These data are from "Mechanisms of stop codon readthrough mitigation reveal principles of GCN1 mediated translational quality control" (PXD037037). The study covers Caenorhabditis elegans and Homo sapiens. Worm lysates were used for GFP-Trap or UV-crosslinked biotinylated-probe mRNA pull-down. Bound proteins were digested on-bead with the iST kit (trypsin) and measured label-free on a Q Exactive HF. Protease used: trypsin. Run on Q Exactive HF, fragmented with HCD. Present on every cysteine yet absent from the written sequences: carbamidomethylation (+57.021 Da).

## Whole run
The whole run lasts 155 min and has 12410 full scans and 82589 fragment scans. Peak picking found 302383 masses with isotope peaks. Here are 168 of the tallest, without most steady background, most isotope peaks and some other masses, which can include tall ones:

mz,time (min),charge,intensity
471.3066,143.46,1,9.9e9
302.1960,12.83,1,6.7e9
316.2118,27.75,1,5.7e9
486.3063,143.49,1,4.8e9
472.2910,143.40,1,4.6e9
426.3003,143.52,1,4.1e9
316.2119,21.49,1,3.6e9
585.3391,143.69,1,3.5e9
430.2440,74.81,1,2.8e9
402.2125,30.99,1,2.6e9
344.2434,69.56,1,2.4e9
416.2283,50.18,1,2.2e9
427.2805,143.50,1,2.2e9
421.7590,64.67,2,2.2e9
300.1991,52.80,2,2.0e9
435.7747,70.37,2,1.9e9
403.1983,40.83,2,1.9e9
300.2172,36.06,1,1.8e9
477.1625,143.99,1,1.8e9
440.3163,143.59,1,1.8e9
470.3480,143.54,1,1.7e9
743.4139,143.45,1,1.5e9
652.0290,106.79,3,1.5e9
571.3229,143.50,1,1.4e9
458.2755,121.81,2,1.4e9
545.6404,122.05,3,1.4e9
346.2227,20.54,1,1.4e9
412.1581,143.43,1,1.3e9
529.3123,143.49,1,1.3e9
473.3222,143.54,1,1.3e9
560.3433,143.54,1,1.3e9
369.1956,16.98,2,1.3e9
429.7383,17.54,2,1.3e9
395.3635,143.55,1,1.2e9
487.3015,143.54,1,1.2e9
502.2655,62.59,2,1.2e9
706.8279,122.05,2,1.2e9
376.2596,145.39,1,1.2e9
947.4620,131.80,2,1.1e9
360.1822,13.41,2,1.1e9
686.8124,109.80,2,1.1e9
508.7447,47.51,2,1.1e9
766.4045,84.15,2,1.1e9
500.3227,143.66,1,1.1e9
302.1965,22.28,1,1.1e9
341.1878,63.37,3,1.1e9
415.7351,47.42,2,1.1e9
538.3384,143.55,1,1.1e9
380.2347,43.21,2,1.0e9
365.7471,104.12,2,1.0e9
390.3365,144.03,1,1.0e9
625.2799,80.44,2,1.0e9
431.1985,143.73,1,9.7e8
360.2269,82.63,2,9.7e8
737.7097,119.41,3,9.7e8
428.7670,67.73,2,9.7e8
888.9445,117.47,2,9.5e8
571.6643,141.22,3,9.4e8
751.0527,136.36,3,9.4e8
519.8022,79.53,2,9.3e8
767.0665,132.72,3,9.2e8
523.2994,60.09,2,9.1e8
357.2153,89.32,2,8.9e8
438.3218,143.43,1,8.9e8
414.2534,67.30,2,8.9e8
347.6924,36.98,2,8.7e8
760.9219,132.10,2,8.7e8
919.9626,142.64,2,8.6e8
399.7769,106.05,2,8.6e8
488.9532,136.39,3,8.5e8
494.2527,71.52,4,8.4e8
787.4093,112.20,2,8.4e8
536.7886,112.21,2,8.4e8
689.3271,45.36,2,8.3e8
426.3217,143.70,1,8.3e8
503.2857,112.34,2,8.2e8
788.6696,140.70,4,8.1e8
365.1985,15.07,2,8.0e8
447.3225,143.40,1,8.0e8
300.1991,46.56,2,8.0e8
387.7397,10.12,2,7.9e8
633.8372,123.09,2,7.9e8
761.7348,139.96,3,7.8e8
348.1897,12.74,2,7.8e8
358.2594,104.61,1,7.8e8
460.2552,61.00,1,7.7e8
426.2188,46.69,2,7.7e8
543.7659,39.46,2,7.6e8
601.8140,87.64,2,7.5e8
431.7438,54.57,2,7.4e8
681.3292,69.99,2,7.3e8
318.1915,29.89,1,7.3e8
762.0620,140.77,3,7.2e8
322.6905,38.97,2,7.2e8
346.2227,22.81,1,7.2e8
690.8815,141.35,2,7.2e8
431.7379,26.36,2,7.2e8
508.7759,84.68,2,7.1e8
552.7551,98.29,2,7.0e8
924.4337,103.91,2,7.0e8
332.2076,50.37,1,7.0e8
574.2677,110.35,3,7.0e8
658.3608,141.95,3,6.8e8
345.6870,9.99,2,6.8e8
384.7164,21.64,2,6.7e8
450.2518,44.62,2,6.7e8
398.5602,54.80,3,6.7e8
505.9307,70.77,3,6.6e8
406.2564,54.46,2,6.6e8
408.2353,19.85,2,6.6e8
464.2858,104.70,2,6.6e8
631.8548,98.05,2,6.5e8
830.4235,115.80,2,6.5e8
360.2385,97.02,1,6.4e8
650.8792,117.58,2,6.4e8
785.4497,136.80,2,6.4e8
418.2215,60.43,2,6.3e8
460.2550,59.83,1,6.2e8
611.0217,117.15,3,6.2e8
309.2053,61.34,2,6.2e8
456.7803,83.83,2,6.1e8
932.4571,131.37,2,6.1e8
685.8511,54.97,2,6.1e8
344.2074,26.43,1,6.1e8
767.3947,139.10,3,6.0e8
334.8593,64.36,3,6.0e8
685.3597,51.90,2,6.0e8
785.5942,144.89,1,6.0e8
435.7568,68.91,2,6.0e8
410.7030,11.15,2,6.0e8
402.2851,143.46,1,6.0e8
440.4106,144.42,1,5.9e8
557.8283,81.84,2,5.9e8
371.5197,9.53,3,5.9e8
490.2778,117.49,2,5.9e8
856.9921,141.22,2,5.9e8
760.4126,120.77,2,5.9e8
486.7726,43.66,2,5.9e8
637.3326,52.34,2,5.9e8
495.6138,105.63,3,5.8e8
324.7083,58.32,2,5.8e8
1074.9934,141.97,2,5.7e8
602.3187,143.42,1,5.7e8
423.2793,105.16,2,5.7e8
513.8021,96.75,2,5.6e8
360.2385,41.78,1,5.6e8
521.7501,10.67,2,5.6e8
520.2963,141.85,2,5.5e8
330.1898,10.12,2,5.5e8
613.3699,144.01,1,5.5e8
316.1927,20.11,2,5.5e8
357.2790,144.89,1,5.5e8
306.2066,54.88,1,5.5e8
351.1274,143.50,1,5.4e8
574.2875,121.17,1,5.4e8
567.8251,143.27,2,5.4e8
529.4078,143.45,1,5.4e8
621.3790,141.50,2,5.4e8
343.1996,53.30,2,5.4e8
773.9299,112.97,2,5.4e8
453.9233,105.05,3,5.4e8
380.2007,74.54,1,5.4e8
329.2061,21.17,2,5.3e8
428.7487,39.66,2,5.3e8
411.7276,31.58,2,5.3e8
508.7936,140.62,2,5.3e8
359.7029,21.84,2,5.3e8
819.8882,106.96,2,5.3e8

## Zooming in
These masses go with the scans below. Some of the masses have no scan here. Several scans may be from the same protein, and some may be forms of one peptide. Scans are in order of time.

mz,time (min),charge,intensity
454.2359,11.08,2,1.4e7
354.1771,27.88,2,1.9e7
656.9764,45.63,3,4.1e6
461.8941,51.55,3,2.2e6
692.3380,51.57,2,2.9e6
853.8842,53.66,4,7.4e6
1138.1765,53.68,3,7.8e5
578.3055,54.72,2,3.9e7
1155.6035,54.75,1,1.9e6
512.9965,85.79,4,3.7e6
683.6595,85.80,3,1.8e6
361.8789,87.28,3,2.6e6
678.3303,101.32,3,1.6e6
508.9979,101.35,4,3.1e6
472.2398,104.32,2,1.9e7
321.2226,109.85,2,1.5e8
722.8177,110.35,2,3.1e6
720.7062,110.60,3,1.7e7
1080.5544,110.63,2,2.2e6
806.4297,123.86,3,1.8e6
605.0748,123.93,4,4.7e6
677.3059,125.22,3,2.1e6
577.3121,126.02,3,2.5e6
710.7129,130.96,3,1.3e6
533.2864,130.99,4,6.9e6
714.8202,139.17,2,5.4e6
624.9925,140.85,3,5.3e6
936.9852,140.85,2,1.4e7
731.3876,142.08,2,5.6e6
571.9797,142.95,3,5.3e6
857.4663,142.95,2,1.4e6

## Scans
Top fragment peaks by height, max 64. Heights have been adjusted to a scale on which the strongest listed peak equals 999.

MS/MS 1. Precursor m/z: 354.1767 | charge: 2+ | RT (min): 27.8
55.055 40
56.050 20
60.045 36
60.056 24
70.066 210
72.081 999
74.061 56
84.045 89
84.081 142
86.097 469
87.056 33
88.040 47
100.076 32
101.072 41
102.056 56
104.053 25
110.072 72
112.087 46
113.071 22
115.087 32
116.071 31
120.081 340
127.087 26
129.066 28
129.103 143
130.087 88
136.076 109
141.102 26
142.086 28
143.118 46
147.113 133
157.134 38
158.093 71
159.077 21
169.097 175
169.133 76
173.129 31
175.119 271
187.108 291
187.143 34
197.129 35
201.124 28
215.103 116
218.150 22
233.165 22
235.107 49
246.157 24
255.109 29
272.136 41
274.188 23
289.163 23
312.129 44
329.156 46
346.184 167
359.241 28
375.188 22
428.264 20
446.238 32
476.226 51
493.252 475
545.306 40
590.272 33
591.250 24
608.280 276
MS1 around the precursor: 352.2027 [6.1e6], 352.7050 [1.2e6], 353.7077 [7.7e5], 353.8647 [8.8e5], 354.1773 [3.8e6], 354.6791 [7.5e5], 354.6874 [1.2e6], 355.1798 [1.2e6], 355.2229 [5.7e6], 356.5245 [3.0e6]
Assigned peaks: nothing assigned
Best hit: unassigned

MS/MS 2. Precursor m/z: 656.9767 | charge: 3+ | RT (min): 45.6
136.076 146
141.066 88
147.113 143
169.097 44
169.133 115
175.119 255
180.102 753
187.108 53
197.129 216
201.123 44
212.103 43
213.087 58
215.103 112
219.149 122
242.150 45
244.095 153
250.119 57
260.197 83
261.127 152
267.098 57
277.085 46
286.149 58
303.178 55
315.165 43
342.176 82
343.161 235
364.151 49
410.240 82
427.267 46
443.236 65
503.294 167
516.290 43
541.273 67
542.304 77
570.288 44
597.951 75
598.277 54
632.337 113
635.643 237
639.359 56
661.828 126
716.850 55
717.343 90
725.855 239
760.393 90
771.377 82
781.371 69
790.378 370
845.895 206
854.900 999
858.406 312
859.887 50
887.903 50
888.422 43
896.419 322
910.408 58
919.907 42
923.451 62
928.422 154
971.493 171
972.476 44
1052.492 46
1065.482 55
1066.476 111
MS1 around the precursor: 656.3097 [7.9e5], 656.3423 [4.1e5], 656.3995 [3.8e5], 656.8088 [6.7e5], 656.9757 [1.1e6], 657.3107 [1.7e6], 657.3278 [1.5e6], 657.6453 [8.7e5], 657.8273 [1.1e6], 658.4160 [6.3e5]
Assigned peaks: 136.08 is imm. Y, 175.12 is y1, 197.13 is b2-CH4SO, 201.12 is internal SL, 242.15 is internal LQ, 261.13 is b2, 277.09 is internal M[Oxidation]E, 286.15 is y2-NH3, 303.18 is y2, 503.29 is y4, 632.34 is y5, 635.64 is p-CH4SO(3+), 661.83 is y10(2+), 716.85 is y11-H2O(2+), 717.34 is y11-NH3(2+), 725.86 is y11(2+), 760.39 is y6, 781.37 is y12-H2O(2+), 790.38 is y12(2+), 845.90 is y13-H2O(2+), 854.90 is y13(2+), 896.42 is y14-CH4SO(2+), 919.91 is y14-NH3(2+), 923.45 is y7, 928.42 is y14(2+), 1052.49 is y8
Best hit: LM[Oxidation]EEQNREYQESLQR
Estimated confidence: 99%

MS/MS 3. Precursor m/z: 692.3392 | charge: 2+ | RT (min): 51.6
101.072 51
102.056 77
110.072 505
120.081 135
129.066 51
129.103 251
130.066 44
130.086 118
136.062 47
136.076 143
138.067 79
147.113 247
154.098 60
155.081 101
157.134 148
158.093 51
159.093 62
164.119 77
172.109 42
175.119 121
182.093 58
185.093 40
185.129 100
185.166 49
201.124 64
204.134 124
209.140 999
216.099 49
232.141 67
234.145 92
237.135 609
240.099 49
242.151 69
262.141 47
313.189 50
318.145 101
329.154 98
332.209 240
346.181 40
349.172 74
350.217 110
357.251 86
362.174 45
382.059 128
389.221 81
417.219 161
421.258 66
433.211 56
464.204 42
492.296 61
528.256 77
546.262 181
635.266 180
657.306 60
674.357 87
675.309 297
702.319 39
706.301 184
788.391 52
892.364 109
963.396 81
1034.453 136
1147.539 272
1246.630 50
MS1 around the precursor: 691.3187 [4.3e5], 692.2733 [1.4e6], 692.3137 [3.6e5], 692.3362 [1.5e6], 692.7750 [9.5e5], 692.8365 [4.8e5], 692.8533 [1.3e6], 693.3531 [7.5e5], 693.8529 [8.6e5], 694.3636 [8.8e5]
Assigned peaks: 101.07 is internal AG-CO, 110.07 is imm. H, 129.07 is internal AG, 129.10 is y1-H2O, 130.09 is y1-NH3, 147.11 is y1, 157.13 is internal IA-CO, 159.09 is imm. W, 185.13 is internal IA, 209.14 is a2, 237.14 is b2, 262.14 is y2, 332.21 is b3-H2O, 349.17 is y3, 350.22 is b3, 421.26 is b4, 464.20 is y4, 492.30 is b5, 635.27 is y6, 706.30 is y7, 892.36 is y8, 1034.45 is y10, 1147.54 is y11, 1246.63 is y12
Best hit: HVIAAWAGNDSDK
Estimated confidence: 99%

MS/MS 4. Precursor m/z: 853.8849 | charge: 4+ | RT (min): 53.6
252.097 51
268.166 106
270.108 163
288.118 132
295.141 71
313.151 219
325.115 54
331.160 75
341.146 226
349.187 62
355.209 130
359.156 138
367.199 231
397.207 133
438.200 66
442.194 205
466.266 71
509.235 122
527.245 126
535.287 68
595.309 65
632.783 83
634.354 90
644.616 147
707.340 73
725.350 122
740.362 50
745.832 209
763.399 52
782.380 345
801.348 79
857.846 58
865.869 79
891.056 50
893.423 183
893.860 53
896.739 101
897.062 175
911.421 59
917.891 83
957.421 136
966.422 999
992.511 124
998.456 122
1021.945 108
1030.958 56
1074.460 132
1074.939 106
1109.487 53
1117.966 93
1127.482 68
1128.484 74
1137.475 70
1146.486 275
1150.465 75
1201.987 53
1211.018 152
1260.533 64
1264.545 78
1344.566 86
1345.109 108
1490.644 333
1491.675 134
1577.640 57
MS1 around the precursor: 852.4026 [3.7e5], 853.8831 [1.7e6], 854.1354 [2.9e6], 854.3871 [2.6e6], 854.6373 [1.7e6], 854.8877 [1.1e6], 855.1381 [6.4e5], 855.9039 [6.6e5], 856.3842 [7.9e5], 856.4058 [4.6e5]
Assigned peaks: 268.17 is internal PAV, 270.11 is b3-H2O, 288.12 is b3, 295.14 is internal PSQ-H2O, 313.15 is internal PSQ, 331.16 is a4, 341.15 is b4-H2O, 355.21 is y3, 359.16 is b4, 367.20 is internal PAPT, 397.21 is internal PAVE, 438.20 is b5-H2O, 442.19 is internal EPSQ, 466.27 is internal PTPAV, 509.24 is b6-H2O, 527.25 is b6, 535.29 is internal PAPTPA, 595.31 is internal PTPAVE, 632.78 is y11(2+), 644.62 is y17(3+), 707.34 is b8-H2O, 725.35 is b8, 745.83 is y13(2+), 782.38 is y7, 801.35 is y14-H2O(2+), 865.87 is y15-NH3(2+), 893.42 is b10, 896.74 is y25(3+), 911.42 is y8, 917.89 is y16(2+), 957.42 is y17-H2O(2+), 966.42 is y17(2+), 992.51 is b11, 998.46 is y9, 1021.95 is y18-H2O(2+), 1030.96 is y18(2+), 1074.46 is y19(2+), 1109.49 is y10-H2O, 1117.97 is y20(2+), 1127.48 is y10, 1128.48 is y10 M+1, 1137.48 is y21-H2O(2+), 1146.49 is y21(2+), 1201.99 is y22-H2O(2+), 1211.02 is y22(2+), 1260.53 is y23(2+), 1264.55 is y11, 1344.57 is y25(2+), 1490.64 is y13
Best hit: ETGAPAPTPAVEGSSEPSQEPEHESEPNSEHAK
Estimated confidence: 99%

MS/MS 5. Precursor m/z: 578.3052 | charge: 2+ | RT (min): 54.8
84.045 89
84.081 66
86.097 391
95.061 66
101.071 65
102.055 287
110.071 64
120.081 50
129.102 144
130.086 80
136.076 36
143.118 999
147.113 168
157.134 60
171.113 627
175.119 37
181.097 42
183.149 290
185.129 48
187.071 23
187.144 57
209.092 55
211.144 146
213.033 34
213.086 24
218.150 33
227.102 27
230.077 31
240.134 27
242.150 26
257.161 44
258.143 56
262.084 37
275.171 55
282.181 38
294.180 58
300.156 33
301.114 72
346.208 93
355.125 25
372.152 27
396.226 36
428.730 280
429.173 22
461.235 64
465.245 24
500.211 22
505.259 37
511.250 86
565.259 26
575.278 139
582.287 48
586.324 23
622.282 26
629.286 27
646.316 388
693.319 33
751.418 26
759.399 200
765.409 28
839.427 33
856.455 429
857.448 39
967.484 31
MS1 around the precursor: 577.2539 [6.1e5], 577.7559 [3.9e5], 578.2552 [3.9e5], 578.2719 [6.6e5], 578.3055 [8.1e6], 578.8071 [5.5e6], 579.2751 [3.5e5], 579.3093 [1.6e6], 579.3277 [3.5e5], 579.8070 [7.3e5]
Assigned peaks: 84.05 is imm. E-H2O, 84.08 is imm. K-NH3, 86.10 is imm. L/I, 101.07 is imm. Q, 102.06 is imm. E, 129.10 is y1-H2O, 130.09 is y1-NH3, 143.12 is a2, 147.11 is y1, 157.13 is internal LA-CO, 171.11 is b2, 183.15 is internal PL-CO, 185.13 is internal LA, 187.07 is internal DA, 209.09 is internal EP-H2O, 211.14 is internal PL, 227.10 is internal EP, 230.08 is internal ND, 257.16 is y2-H2O, 258.14 is y2-NH3, 275.17 is y2, 282.18 is internal PLA, 300.16 is b3, 301.11 is internal AND, 346.21 is y3, 372.15 is internal ANDA, 396.23 is internal PLAN, 428.73 is y8(2+), 429.17 is internal NDAQ, 461.24 is y4, 511.25 is internal PLAND, 575.28 is y5, 582.29 is internal PLANDA, 629.29 is y6-NH3, 646.32 is y6, 759.40 is y7, 839.43 is y8-NH3, 856.46 is y8, 967.48 is y9-H2O
Best hit: GLEPLANDAQK
Estimated confidence: 99%

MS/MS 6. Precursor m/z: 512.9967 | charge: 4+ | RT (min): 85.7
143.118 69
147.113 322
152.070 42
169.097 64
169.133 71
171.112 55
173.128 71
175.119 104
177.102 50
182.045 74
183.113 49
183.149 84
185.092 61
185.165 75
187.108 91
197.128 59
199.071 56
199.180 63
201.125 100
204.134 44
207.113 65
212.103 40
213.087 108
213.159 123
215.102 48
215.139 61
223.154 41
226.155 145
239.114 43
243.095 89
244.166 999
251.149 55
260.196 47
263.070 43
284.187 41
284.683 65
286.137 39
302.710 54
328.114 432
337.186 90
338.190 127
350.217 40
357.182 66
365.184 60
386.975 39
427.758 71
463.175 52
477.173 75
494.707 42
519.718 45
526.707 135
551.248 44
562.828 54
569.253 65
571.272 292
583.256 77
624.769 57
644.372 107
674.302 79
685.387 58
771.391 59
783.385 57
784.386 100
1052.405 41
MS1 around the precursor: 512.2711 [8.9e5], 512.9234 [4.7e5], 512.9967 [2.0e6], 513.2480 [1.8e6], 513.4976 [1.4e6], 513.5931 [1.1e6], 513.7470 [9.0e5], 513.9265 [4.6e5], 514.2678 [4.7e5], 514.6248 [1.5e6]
Assigned peaks: 147.11 is y1, 187.11 is a2, 215.10 is b2, 226.16 is y2-H2O, 244.17 is y2, 286.14 is y5(2+), 328.11 is internal PDD, 526.71 is b9(2+), 571.27 is y5, 583.26 is b10(2+), 674.30 is b12-H2O(2+), 771.39 is y7, 1052.41 is b9
Best hit: VDM[Oxidation]EDAHTHLLSLPDDPK
Estimated confidence: 90%

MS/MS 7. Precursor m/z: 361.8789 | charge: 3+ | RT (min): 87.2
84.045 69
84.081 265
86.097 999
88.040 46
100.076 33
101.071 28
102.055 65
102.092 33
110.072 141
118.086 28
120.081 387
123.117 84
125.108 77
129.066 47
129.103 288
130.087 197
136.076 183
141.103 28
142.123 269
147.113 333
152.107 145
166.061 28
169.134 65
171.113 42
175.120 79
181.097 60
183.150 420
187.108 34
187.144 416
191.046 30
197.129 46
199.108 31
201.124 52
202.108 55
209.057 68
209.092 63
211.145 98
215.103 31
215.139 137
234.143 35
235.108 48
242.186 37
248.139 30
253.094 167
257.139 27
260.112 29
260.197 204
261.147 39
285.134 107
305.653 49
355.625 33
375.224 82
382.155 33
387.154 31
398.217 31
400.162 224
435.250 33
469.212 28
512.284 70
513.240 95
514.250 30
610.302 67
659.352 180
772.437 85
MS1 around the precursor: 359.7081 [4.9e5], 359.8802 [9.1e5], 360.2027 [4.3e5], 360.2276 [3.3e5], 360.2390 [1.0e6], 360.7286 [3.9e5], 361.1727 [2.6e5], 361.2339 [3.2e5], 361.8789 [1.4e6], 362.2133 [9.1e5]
Assigned peaks: 84.08 is imm. K-NH3, 86.10 is imm. L/I, 88.04 is imm. D, 110.07 is imm. H, 120.08 is imm. F, 129.10 is y1-H2O, 130.09 is y1-NH3, 147.11 is y1, 171.11 is internal TP-CO, 181.10 is internal TP-H2O, 183.15 is internal PI-CO, 187.14 is a2, 197.13 is b2-H2O, 199.11 is internal TP, 211.15 is internal PI, 215.14 is b2, 242.19 is y2-H2O, 253.09 is internal HD, 257.14 is internal FH-CO, 260.20 is y2, 285.13 is internal FH, 375.22 is y3, 398.22 is internal IFH, 400.16 is internal FHD, 435.25 is y7(2+), 512.28 is y4, 610.30 is internal PIFHD, 659.35 is y5, 772.44 is y6
Best hit: LTPIFHDLK
Estimated confidence: 99%

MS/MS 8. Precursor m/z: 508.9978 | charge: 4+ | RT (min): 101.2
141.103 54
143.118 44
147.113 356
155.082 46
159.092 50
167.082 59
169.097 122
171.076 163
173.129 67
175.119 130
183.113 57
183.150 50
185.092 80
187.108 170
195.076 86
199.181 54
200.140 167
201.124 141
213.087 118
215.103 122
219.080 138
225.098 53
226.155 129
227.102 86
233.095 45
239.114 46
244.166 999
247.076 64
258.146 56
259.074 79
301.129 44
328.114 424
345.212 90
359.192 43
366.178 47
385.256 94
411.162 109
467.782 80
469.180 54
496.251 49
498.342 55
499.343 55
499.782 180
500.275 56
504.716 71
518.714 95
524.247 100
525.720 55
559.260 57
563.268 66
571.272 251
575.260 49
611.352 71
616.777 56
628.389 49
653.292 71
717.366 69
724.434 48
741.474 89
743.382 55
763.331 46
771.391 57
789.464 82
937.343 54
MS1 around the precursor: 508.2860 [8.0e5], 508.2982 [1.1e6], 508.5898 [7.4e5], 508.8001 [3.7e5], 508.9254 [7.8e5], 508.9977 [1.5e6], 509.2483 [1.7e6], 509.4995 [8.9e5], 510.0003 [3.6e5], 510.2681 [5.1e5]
Compared with scan 6, this peptide measures about 16.00 Da lighter. The peaks in common include scan 6's b2, y1, y2, y5 and y7. Shifted by that mass, divided by the ion's charge: that scan's b9(2+) to 518.71, b10(2+) to 575.26.
Assigned peaks: 147.11 is y1, 187.11 is a2, 215.10 is b2, 226.16 is y2-H2O, 244.17 is y2, 328.11 is internal PDD, 359.19 is y3, 518.71 is b9(2+), 571.27 is y5, 575.26 is b10(2+), 771.39 is y7
Best hit: VDMEDAHTHLLSLPDDPK
Estimated confidence: 90%

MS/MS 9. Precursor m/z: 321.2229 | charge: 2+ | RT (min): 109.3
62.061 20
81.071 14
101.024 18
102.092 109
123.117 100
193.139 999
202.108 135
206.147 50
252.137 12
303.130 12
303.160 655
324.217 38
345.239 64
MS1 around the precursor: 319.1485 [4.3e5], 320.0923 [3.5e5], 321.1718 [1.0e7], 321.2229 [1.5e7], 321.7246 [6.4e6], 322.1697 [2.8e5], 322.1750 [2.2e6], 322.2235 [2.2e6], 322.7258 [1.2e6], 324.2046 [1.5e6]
Assigned peaks: nothing assigned
Best hit: none found

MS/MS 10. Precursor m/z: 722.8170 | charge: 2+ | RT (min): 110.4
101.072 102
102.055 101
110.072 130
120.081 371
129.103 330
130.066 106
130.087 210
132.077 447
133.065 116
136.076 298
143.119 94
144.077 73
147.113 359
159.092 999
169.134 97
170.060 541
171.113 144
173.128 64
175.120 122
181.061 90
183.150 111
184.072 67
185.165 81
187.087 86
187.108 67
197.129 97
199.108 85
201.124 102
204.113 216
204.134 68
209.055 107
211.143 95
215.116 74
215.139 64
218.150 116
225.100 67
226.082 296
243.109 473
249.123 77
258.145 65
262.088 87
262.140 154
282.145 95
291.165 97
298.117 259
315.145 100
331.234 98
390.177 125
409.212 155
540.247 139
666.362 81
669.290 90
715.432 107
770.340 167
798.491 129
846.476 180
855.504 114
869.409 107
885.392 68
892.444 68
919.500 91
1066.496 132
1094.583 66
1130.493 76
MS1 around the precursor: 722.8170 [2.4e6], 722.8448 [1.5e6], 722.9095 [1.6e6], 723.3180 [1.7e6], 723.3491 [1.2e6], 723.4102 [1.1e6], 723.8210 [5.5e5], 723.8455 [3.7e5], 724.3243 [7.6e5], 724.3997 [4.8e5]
Assigned peaks: 101.07 is imm. Q, 102.06 is imm. E, 120.08 is imm. F, 129.10 is y1-H2O, 130.09 is y1-NH3, 147.11 is y1, 159.09 is imm. W, 262.14 is y2, 298.12 is b2-NH3, 315.15 is b2, 409.21 is y3, 540.25 is y4, 669.29 is y5, 770.34 is y6, 869.41 is y7, 1066.50 is y9-CH4SO, 1130.49 is y9
Best hit: WQNM[Oxidation]VTEMFDK
Estimated confidence: 99%

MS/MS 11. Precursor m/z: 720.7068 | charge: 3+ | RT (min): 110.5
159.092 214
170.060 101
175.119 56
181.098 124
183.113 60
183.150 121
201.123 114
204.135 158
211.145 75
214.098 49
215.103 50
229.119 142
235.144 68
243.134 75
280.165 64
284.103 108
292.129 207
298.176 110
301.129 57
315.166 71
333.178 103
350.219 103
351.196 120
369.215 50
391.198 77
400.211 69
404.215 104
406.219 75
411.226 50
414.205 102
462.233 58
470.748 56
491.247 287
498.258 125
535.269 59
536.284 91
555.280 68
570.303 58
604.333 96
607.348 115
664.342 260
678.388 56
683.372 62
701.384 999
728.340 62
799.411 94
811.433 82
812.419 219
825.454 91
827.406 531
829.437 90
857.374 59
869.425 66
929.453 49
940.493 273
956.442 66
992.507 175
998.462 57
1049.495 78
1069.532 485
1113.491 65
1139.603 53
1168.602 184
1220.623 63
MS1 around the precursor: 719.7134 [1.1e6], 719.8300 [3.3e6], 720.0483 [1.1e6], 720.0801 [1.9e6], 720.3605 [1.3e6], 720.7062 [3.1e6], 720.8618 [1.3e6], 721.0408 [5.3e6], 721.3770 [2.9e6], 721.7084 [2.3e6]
Assigned peaks: 183.11 is internal LS-H2O, 183.15 is internal PL-CO, 201.12 is internal LS, 204.14 is y2, 211.15 is internal PL, 229.12 is internal EV, 243.13 is internal IE, 280.17 is internal PLS-H2O, 292.13 is internal QY, 298.18 is internal PLS, 315.17 is y3-H2O, 333.18 is y3, 350.22 is b3, 351.20 is y7(2+), 369.22 is internal PLSA, 391.20 is internal VYQ, 404.22 is y4, 406.22 is y8-H2O(2+), 414.21 is b7(2+), 462.23 is b8-NH3(2+), 470.75 is b8(2+), 491.25 is y5, 498.26 is internal PLSAE, 535.27 is b9(2+), 536.28 is b5, 555.28 is internal PLSAEG, 604.33 is y6, 664.34 is b6, 683.37 is y7-H2O, 701.38 is y7, 799.41 is a7, 811.43 is y8-H2O, 812.42 is y8-NH3, 827.41 is b7, 829.44 is y8, 940.49 is b8, 992.51 is y9, 1069.53 is b9, 1168.60 is b10, 1220.62 is y11
Best hit: VLHGEQYIEVYQPLSAEGK
Estimated confidence: 99%

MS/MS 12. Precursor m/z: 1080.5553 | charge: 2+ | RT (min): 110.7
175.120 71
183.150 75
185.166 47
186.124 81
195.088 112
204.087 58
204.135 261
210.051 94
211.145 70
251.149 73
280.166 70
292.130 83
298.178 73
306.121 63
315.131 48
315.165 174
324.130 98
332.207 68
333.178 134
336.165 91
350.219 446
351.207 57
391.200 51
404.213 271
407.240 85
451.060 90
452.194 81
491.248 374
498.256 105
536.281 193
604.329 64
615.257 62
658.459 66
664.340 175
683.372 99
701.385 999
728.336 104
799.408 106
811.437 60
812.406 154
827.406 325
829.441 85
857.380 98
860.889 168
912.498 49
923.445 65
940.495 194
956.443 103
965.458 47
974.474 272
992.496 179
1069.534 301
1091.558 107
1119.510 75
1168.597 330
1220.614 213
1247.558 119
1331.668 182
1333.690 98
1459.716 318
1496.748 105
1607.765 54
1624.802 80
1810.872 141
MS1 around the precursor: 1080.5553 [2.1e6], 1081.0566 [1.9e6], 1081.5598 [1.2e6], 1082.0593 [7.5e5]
Same neutral mass as scan 11, at another charge and at about the same time. Recurring here: scan 11's y3, y4, y5, y6, y7, y8, y9 and y11.
Assigned peaks: 183.15 is internal PL-CO, 185.17 is a2, 186.12 is y2-H2O, 195.09 is internal HG, 204.14 is y2, 211.15 is internal PL, 251.15 is internal LH, 292.13 is internal QY, 306.12 is internal HGE-H2O, 315.13 is internal GEQ, 315.17 is y3-H2O, 324.13 is internal HGE, 332.21 is b3-H2O, 333.18 is y3, 350.22 is b3, 391.20 is internal VYQ, 404.21 is y4, 407.24 is b4, 491.25 is y5, 498.26 is internal PLSAE, 536.28 is b5, 604.33 is y6, 664.34 is b6, 683.37 is y7-H2O, 701.39 is y7, 799.41 is a7, 811.44 is y8-H2O, 812.41 is y8-NH3, 827.41 is b7, 829.44 is y8, 912.50 is a8, 923.45 is b8-NH3, 940.50 is b8, 965.46 is y17-H2O(2+), 974.47 is y17(2+), 992.50 is y9, 1069.53 is b9, 1091.56 is y10, 1168.60 is b10, 1220.61 is y11, 1331.67 is b11, 1333.69 is y12, 1459.72 is b12, 1496.75 is y13, 1607.77 is y14-NH3, 1624.80 is y14, 1810.87 is y16
Best hit: VLHGEQYIEVYQPLSAEGK
Estimated confidence: 99%

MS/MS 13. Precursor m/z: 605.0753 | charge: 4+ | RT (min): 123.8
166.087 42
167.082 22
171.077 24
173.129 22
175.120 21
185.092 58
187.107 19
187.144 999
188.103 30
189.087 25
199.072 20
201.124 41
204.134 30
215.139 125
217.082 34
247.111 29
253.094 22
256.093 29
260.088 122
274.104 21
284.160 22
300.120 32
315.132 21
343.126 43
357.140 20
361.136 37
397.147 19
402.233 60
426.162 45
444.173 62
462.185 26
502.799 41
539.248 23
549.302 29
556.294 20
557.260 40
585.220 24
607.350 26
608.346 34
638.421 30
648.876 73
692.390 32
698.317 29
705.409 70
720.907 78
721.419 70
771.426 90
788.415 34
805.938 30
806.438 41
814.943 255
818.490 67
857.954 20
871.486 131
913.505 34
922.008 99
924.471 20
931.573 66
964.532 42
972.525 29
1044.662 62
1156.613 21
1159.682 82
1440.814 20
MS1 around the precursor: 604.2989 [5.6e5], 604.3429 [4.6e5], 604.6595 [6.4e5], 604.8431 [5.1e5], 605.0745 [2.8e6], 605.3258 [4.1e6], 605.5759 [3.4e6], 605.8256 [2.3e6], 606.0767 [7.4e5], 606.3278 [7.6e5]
Assigned peaks: 171.08 is internal ST-H2O, 173.13 is internal IS-CO, 187.11 is y2-NH3, 187.14 is a2, 189.09 is internal ST, 199.07 is internal DT-H2O, 201.12 is internal IS, 204.13 is y2, 215.14 is b2, 217.08 is internal DT, 253.09 is internal HD, 256.09 is internal GDT-H2O, 260.09 is internal SGD, 274.10 is internal GDT, 284.16 is b3-H2O, 361.14 is internal SGDT, 397.15 is internal GSHD, 402.23 is y4, 549.30 is y5, 557.26 is b6-H2O, 648.88 is y11(2+), 692.39 is y12(2+), 705.41 is y6, 720.91 is y13(2+), 771.43 is y14(2+), 805.94 is y15-H2O(2+), 806.44 is y15-NH3(2+), 814.94 is y15(2+), 818.49 is y7, 871.49 is y16(2+), 913.51 is y17-NH3(2+), 922.01 is y17(2+), 931.57 is y8, 972.53 is y18(2+), 1044.66 is y9, 1159.68 is y10, 1440.81 is y13
Best hit: TISGDTTLSTGSHDLLIRFPTGK
Estimated confidence: 99%

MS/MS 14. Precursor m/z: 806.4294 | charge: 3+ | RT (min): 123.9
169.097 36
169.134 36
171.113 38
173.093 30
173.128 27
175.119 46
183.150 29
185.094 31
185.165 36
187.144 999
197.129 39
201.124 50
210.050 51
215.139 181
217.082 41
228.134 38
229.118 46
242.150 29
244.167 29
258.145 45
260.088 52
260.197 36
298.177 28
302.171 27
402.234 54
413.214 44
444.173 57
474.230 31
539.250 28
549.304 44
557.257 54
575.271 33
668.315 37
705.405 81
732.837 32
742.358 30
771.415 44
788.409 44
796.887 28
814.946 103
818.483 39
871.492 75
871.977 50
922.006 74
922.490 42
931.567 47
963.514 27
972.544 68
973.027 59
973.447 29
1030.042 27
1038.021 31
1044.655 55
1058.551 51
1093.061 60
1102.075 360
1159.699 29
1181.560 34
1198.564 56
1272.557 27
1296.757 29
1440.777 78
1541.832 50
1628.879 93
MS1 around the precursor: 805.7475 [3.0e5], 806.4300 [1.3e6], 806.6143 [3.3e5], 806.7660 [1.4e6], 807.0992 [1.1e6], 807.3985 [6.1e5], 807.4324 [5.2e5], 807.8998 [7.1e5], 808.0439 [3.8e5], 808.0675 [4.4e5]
Same neutral mass as scan 13, in a different charge state and at about the same time. The peaks in common include scan 13's y8, y9, y10, y14(2+), y15(2+), y16(2+), y17(2+) and y18(2+).
Assigned peaks: 173.13 is internal IS-CO, 187.14 is a2, 197.13 is b2-H2O, 201.12 is internal IS, 215.14 is b2, 217.08 is internal DT, 229.12 is internal DL, 258.15 is internal ISG, 260.09 is internal SGD, 302.17 is b3, 402.23 is y4, 549.30 is y5, 557.26 is b6-H2O, 575.27 is b6, 705.41 is y6, 771.42 is y14(2+), 814.95 is y15(2+), 818.48 is y7, 871.49 is y16(2+), 922.01 is y17(2+), 931.57 is y8, 963.51 is y18-H2O(2+), 972.54 is y18(2+), 1030.04 is y19(2+), 1044.66 is y9, 1058.55 is y20(2+), 1093.06 is y21-H2O(2+), 1102.08 is y21(2+), 1159.70 is y10, 1296.76 is y11, 1440.78 is y13, 1541.83 is y14, 1628.88 is y15
Best hit: TISGDTTLSTGSHDLLIRFPTGK
Estimated confidence: 99%

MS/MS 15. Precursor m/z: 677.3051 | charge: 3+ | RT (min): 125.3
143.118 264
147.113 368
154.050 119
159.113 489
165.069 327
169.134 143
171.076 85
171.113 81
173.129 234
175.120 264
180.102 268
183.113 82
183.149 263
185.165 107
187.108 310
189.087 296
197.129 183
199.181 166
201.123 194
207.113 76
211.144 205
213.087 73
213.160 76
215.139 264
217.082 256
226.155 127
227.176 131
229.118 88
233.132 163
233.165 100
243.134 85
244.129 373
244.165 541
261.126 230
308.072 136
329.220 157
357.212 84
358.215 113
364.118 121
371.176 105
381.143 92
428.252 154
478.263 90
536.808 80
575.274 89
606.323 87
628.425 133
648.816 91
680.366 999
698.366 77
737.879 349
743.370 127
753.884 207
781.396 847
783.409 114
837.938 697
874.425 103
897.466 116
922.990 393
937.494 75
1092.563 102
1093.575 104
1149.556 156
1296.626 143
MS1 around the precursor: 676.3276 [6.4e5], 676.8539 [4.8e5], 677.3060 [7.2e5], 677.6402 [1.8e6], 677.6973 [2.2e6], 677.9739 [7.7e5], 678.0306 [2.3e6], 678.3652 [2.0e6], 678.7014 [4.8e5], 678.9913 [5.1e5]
Assigned peaks: 147.11 is y1, 189.09 is a2, 217.08 is b2, 226.16 is y2-H2O, 244.17 is y2, 358.22 is internal PLF, 364.12 is b3, 371.18 is internal CPL, 478.26 is y4, 575.27 is y9(2+), 606.32 is y5, 648.82 is y10(2+), 743.37 is y6, 753.88 is y12(2+), 874.43 is y7, 1149.56 is y9, 1296.63 is y10
Best hit: SEM[Oxidation]CPLFFQMHQSFPK
Estimated confidence: 99%

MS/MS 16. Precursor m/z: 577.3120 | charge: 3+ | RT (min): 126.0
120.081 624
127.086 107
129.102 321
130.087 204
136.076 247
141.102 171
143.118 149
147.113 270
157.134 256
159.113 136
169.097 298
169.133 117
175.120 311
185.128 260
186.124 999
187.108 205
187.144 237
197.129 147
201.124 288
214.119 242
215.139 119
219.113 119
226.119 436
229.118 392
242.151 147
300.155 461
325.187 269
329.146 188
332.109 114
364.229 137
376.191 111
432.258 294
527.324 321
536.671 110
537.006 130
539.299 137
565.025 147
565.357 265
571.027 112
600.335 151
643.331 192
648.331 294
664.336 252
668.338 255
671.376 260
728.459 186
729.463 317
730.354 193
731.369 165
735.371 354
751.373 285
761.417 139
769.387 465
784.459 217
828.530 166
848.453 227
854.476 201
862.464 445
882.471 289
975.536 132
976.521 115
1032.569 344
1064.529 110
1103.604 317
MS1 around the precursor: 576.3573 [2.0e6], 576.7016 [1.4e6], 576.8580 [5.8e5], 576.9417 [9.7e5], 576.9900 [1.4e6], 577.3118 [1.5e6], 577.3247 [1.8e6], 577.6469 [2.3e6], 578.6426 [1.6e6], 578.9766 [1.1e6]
Assigned peaks: 129.10 is y1-H2O, 130.09 is y1-NH3, 147.11 is y1, 159.11 is y3(2+), 376.19 is b7-H2O(2+), 539.30 is b5, 600.34 is y6-CH4SO, 664.34 is y6, 668.34 is b6, 671.38 is y7-CH4SO, 735.37 is y7, 751.37 is b7-H2O, 769.39 is b7, 784.46 is y8-CH4SO, 848.45 is y8, 854.48 is a8, 882.47 is b8
Best hit: RPDGLETIIAAM[Oxidation]EGLK
Estimated confidence: 99%

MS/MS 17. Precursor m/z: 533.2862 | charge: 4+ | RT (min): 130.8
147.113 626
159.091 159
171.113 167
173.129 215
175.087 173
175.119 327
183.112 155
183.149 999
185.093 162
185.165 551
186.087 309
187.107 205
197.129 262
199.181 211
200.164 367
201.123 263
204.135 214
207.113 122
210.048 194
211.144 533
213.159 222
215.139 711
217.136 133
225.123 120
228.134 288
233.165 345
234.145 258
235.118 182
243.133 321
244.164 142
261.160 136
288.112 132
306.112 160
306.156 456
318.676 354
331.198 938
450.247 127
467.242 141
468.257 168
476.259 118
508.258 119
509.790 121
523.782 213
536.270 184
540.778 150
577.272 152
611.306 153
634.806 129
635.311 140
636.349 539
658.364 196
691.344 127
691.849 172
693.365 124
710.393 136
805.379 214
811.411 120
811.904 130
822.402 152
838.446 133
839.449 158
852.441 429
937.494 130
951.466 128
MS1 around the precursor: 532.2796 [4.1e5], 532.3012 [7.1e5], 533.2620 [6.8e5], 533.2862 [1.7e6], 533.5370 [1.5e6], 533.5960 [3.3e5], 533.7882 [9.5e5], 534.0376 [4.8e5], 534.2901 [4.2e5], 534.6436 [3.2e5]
Assigned peaks: 147.11 is y1, 183.15 is a2, 211.14 is b2, 234.15 is y2, 306.16 is internal PAH, 318.68 is y6(2+), 331.20 is y3, 450.25 is y4-H2O, 468.26 is y4, 523.78 is b10(2+), 611.31 is y11(2+), 636.35 is y6, 691.34 is b13(2+), 691.85 is b13(2+) M+1, 811.41 is y15(2+), 937.49 is y9
Best hit: LPLGQATIDHFMGLPAHPSK
Estimated confidence: 99%

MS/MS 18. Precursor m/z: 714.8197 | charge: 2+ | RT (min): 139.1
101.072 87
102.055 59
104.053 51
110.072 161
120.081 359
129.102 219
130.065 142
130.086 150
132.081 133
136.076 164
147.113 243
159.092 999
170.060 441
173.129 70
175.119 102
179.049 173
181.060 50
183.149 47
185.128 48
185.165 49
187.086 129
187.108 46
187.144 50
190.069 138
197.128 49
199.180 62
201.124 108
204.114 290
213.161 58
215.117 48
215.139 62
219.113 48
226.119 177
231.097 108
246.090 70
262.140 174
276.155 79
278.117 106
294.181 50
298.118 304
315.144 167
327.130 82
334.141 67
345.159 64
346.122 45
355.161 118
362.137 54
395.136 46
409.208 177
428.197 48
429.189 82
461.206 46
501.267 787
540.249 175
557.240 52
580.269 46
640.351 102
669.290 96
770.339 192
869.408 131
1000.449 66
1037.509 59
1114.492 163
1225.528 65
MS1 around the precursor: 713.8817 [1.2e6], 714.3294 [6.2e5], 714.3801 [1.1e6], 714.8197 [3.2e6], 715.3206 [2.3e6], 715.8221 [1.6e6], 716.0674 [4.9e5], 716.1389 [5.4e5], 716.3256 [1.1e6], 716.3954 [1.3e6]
Against scan 10, the neutral mass is about 15.99 Da lighter. The peaks in common include that scan's b2, y1, y2, y3, y4, y5, y6 and y7. Shifted by that mass: scan 10's y9 to 1114.49.
Assigned peaks: 101.07 is imm. Q, 102.06 is imm. E, 104.05 is imm. M, 120.08 is imm. F, 129.10 is y1-H2O, 130.09 is y1-NH3, 147.11 is y1, 159.09 is imm. W, 173.13 is internal VT-CO, 201.12 is internal VT, 231.10 is internal TE, 246.09 is internal NM, 262.14 is y2, 298.12 is b2-NH3, 315.14 is b2, 345.16 is internal NMV, 362.14 is internal TEM, 409.21 is y3, 429.19 is b3, 461.21 is internal MVTE, 540.25 is y4, 669.29 is y5, 770.34 is y6, 869.41 is y7, 1000.45 is y8, 1114.49 is y9, 1225.53 is y10-NH3
Best hit: WQNMVTEMFDK
Estimated confidence: 99%

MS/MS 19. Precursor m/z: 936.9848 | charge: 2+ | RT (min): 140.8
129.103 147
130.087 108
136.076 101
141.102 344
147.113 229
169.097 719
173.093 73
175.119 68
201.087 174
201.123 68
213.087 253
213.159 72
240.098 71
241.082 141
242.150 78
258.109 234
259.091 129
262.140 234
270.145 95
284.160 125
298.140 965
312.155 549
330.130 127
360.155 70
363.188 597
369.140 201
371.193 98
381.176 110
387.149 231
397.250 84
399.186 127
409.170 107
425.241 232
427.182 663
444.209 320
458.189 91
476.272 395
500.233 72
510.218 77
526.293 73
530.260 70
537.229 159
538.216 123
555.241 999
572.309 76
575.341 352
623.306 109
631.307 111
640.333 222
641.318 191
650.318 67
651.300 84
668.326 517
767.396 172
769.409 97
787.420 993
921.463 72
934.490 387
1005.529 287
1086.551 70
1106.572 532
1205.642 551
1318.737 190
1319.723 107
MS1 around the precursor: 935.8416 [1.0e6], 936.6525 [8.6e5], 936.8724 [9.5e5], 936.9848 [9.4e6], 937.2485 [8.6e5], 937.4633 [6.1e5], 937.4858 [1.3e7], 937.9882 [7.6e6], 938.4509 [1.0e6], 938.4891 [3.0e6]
Assigned peaks: 129.10 is y1-H2O, 130.09 is y1-NH3, 141.10 is a2, 147.11 is y1, 169.10 is b2, 173.09 is internal TA, 201.09 is internal AE, 201.12 is internal VT, 213.09 is internal PD, 213.16 is internal IV, 240.10 is internal EQ-H2O, 241.08 is internal EE-H2O, 242.15 is internal QI, 258.11 is internal EQ, 259.09 is internal EE, 262.14 is y2, 270.15 is a3, 298.14 is b3, 312.16 is internal PDV, 330.13 is internal AEE, 360.16 is internal FPD, 363.19 is y3, 369.14 is internal EEQ-H2O, 371.19 is internal EQI, 387.15 is internal EEQ, 399.19 is a4, 409.17 is b4-H2O, 425.24 is internal PDVI, 427.18 is b4, 458.19 is internal AEEQ, 476.27 is y4, 500.23 is internal EEQI, 537.23 is b5-H2O, 538.22 is b5-NH3, 555.24 is b5, 575.34 is y5, 640.33 is a6, 641.32 is internal PDVITD, 650.32 is b6-H2O, 651.30 is b6-NH3, 668.33 is b6, 767.40 is b7, 769.41 is y7-H2O, 787.42 is y7, 921.46 is b9-H2O, 934.49 is y8, 1005.53 is y9, 1086.55 is b10, 1106.57 is y10, 1205.64 is y11, 1318.74 is y12
Best hit: PAEEQIVTAFPDVITDK
Estimated confidence: 99%

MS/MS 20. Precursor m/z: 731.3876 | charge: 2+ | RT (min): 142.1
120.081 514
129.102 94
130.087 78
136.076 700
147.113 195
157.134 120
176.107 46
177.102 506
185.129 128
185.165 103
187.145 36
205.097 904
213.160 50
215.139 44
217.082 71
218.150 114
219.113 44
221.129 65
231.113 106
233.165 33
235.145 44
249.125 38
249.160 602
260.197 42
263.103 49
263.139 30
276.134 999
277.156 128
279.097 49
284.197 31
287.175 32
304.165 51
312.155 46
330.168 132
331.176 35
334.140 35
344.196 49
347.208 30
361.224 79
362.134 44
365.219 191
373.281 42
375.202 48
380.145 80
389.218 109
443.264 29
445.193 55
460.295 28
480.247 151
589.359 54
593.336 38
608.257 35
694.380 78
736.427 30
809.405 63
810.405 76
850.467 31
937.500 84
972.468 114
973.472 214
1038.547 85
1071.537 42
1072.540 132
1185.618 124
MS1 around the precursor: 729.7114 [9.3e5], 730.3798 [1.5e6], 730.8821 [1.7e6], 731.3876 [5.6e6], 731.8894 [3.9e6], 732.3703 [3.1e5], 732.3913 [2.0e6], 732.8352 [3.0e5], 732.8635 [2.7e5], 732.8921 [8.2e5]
Assigned peaks: 120.08 is imm. F, 129.10 is y1-H2O, 130.09 is y1-NH3, 136.08 is imm. Y, 147.11 is y1, 249.16 is a2, 260.20 is y2, 277.16 is b2, 312.16 is internal SEL-H2O, 330.17 is internal SEL, 373.28 is y3, 589.36 is y5, 736.43 is y6, 850.47 is y7, 937.50 is y8, 1038.55 is y9, 1185.62 is y10
Best hit: YLFTSNFSELIK
Estimated confidence: 99%

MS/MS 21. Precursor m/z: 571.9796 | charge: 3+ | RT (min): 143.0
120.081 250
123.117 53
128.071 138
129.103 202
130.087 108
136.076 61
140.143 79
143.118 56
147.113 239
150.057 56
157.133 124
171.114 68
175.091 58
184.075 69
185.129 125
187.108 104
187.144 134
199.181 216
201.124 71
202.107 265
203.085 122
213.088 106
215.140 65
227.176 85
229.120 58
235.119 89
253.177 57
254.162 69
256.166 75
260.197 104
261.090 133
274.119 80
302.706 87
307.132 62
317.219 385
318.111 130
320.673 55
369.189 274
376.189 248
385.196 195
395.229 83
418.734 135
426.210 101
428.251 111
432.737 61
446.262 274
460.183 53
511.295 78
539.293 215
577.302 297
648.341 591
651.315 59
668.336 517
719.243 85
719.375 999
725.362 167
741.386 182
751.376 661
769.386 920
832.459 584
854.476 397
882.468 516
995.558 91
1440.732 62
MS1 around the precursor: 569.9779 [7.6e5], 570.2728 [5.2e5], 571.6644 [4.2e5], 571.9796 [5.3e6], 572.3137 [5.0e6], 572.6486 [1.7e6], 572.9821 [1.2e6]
Compared with scan 16, the neutral mass is about 16.00 Da lighter. Shared peaks include scan 16's b5, b6, b7, b8 and y1. Shifted by that mass: scan 16's y6 to 648.34, y7 to 719.38, y8 to 832.46.
Assigned peaks: 129.10 is y1-H2O, 130.09 is y1-NH3, 143.12 is internal GL-CO, 147.11 is y1, 157.13 is internal IA-CO, 171.11 is internal GL, 175.09 is internal AM-CO, 185.13 is internal IA, 187.14 is internal TI-CO, 199.18 is internal II-CO, 203.09 is internal AM, 213.09 is internal PD, 215.14 is internal TI, 227.18 is internal II, 254.16 is b2, 256.17 is internal IAA, 260.20 is y2, 261.09 is internal ME, 317.22 is y3, 318.11 is internal MEG, 369.19 is b3, 376.19 is b7-H2O(2+), 385.20 is b7(2+), 426.21 is b4, 428.25 is y4-H2O, 432.74 is b8-H2O(2+), 446.26 is y4, 511.30 is a5, 539.29 is b5, 577.30 is y5, 648.34 is y6, 651.32 is b6-NH3, 668.34 is b6, 719.38 is y7, 741.39 is a7, 751.38 is b7-H2O, 769.39 is b7, 832.46 is y8, 854.48 is a8, 882.47 is b8, 995.56 is b9
Best hit: RPDGLETIIAAMEGLK
Estimated confidence: 99%

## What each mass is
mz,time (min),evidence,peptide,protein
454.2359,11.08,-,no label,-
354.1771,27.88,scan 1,no label,-
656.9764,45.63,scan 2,LM[Oxidation]EEQNREYQESLQR,UBX domain-containing protein (O45628)
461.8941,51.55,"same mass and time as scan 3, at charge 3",HVIAAWAGNDSDK,maoc-1
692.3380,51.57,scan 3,HVIAAWAGNDSDK,maoc-1
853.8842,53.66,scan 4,ETGAPAPTPAVEGSSEPSQEPEHESEPNSEHAK,Cleft lip and palate transmembrane protein 1 homolog (Q22003)
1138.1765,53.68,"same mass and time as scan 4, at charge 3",ETGAPAPTPAVEGSSEPSQEPEHESEPNSEHAK,Cleft lip and palate transmembrane protein 1 homolog (Q22003)
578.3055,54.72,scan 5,GLEPLANDAQK,msa-1
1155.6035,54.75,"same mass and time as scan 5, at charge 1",GLEPLANDAQK,msa-1
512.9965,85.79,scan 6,VDM[Oxidation]EDAHTHLLSLPDDPK,ppm-2
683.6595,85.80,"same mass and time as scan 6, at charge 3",VDM[Oxidation]EDAHTHLLSLPDDPK,ppm-2
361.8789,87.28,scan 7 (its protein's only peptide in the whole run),LTPIFHDLK,Uncharacterized protein (Q9TZ88) (rests on one peptide)
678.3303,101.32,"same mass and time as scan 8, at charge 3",VDMEDAHTHLLSLPDDPK,ppm-2
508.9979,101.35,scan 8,VDMEDAHTHLLSLPDDPK,ppm-2
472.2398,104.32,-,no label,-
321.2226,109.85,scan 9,no label,-
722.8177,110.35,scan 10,WQNM[Oxidation]VTEMFDK,msa-1
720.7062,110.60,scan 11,VLHGEQYIEVYQPLSAEGK,maoc-1
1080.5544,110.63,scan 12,VLHGEQYIEVYQPLSAEGK,maoc-1
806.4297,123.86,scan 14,TISGDTTLSTGSHDLLIRFPTGK,UBX domain-containing protein (O45628)
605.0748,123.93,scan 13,TISGDTTLSTGSHDLLIRFPTGK,UBX domain-containing protein (O45628)
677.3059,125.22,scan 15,SEM[Oxidation]CPLFFQMHQSFPK,UBX domain-containing protein (O45628)
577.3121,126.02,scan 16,RPDGLETIIAAM[Oxidation]EGLK,gln-6
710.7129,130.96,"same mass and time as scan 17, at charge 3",LPLGQATIDHFMGLPAHPSK,a variant or close relative of gln-6
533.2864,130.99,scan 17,LPLGQATIDHFMGLPAHPSK,a variant or close relative of gln-6
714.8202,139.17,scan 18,WQNMVTEMFDK,msa-1
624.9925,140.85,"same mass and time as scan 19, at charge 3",PAEEQIVTAFPDVITDK,ppm-2
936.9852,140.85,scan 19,PAEEQIVTAFPDVITDK,ppm-2
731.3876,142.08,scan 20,YLFTSNFSELIK,UBX domain-containing protein (O45628)
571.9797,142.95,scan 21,RPDGLETIIAAMEGLK,gln-6
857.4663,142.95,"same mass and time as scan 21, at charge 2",RPDGLETIIAAMEGLK,gln-6

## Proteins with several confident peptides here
- Scans 2, 13, 14, 15 and 20: 4 peptides of UBX domain-containing protein (CELE_H40L08.1, O45628). These scans cover residues 182-193, 282-296, 338-360 and 381-396 of its 444 residues.
- Scans 3, 11 and 12: 2 peptides of MaoC-like domain-containing protein (maoc-1, Q19058). These scans cover residues 78-96 and 219-231 of its 298 residues.
- Scans 5, 10 and 18: 2 peptides of Transmembrane protein (msa-1, P91844). These scans cover residues 84-94 and 129-139 of its 174 residues.
- Scans 6, 8 and 19: 2 peptides of Probable protein phosphatase 2C T23F11.1 (ppm-2, P49596). These scans cover residues 34-51 and 199-215 of its 356 residues.
- Scans 16, 17 and 21: 2 peptides of glutamine synthetase (gln-6, O02225) or of its close relatives.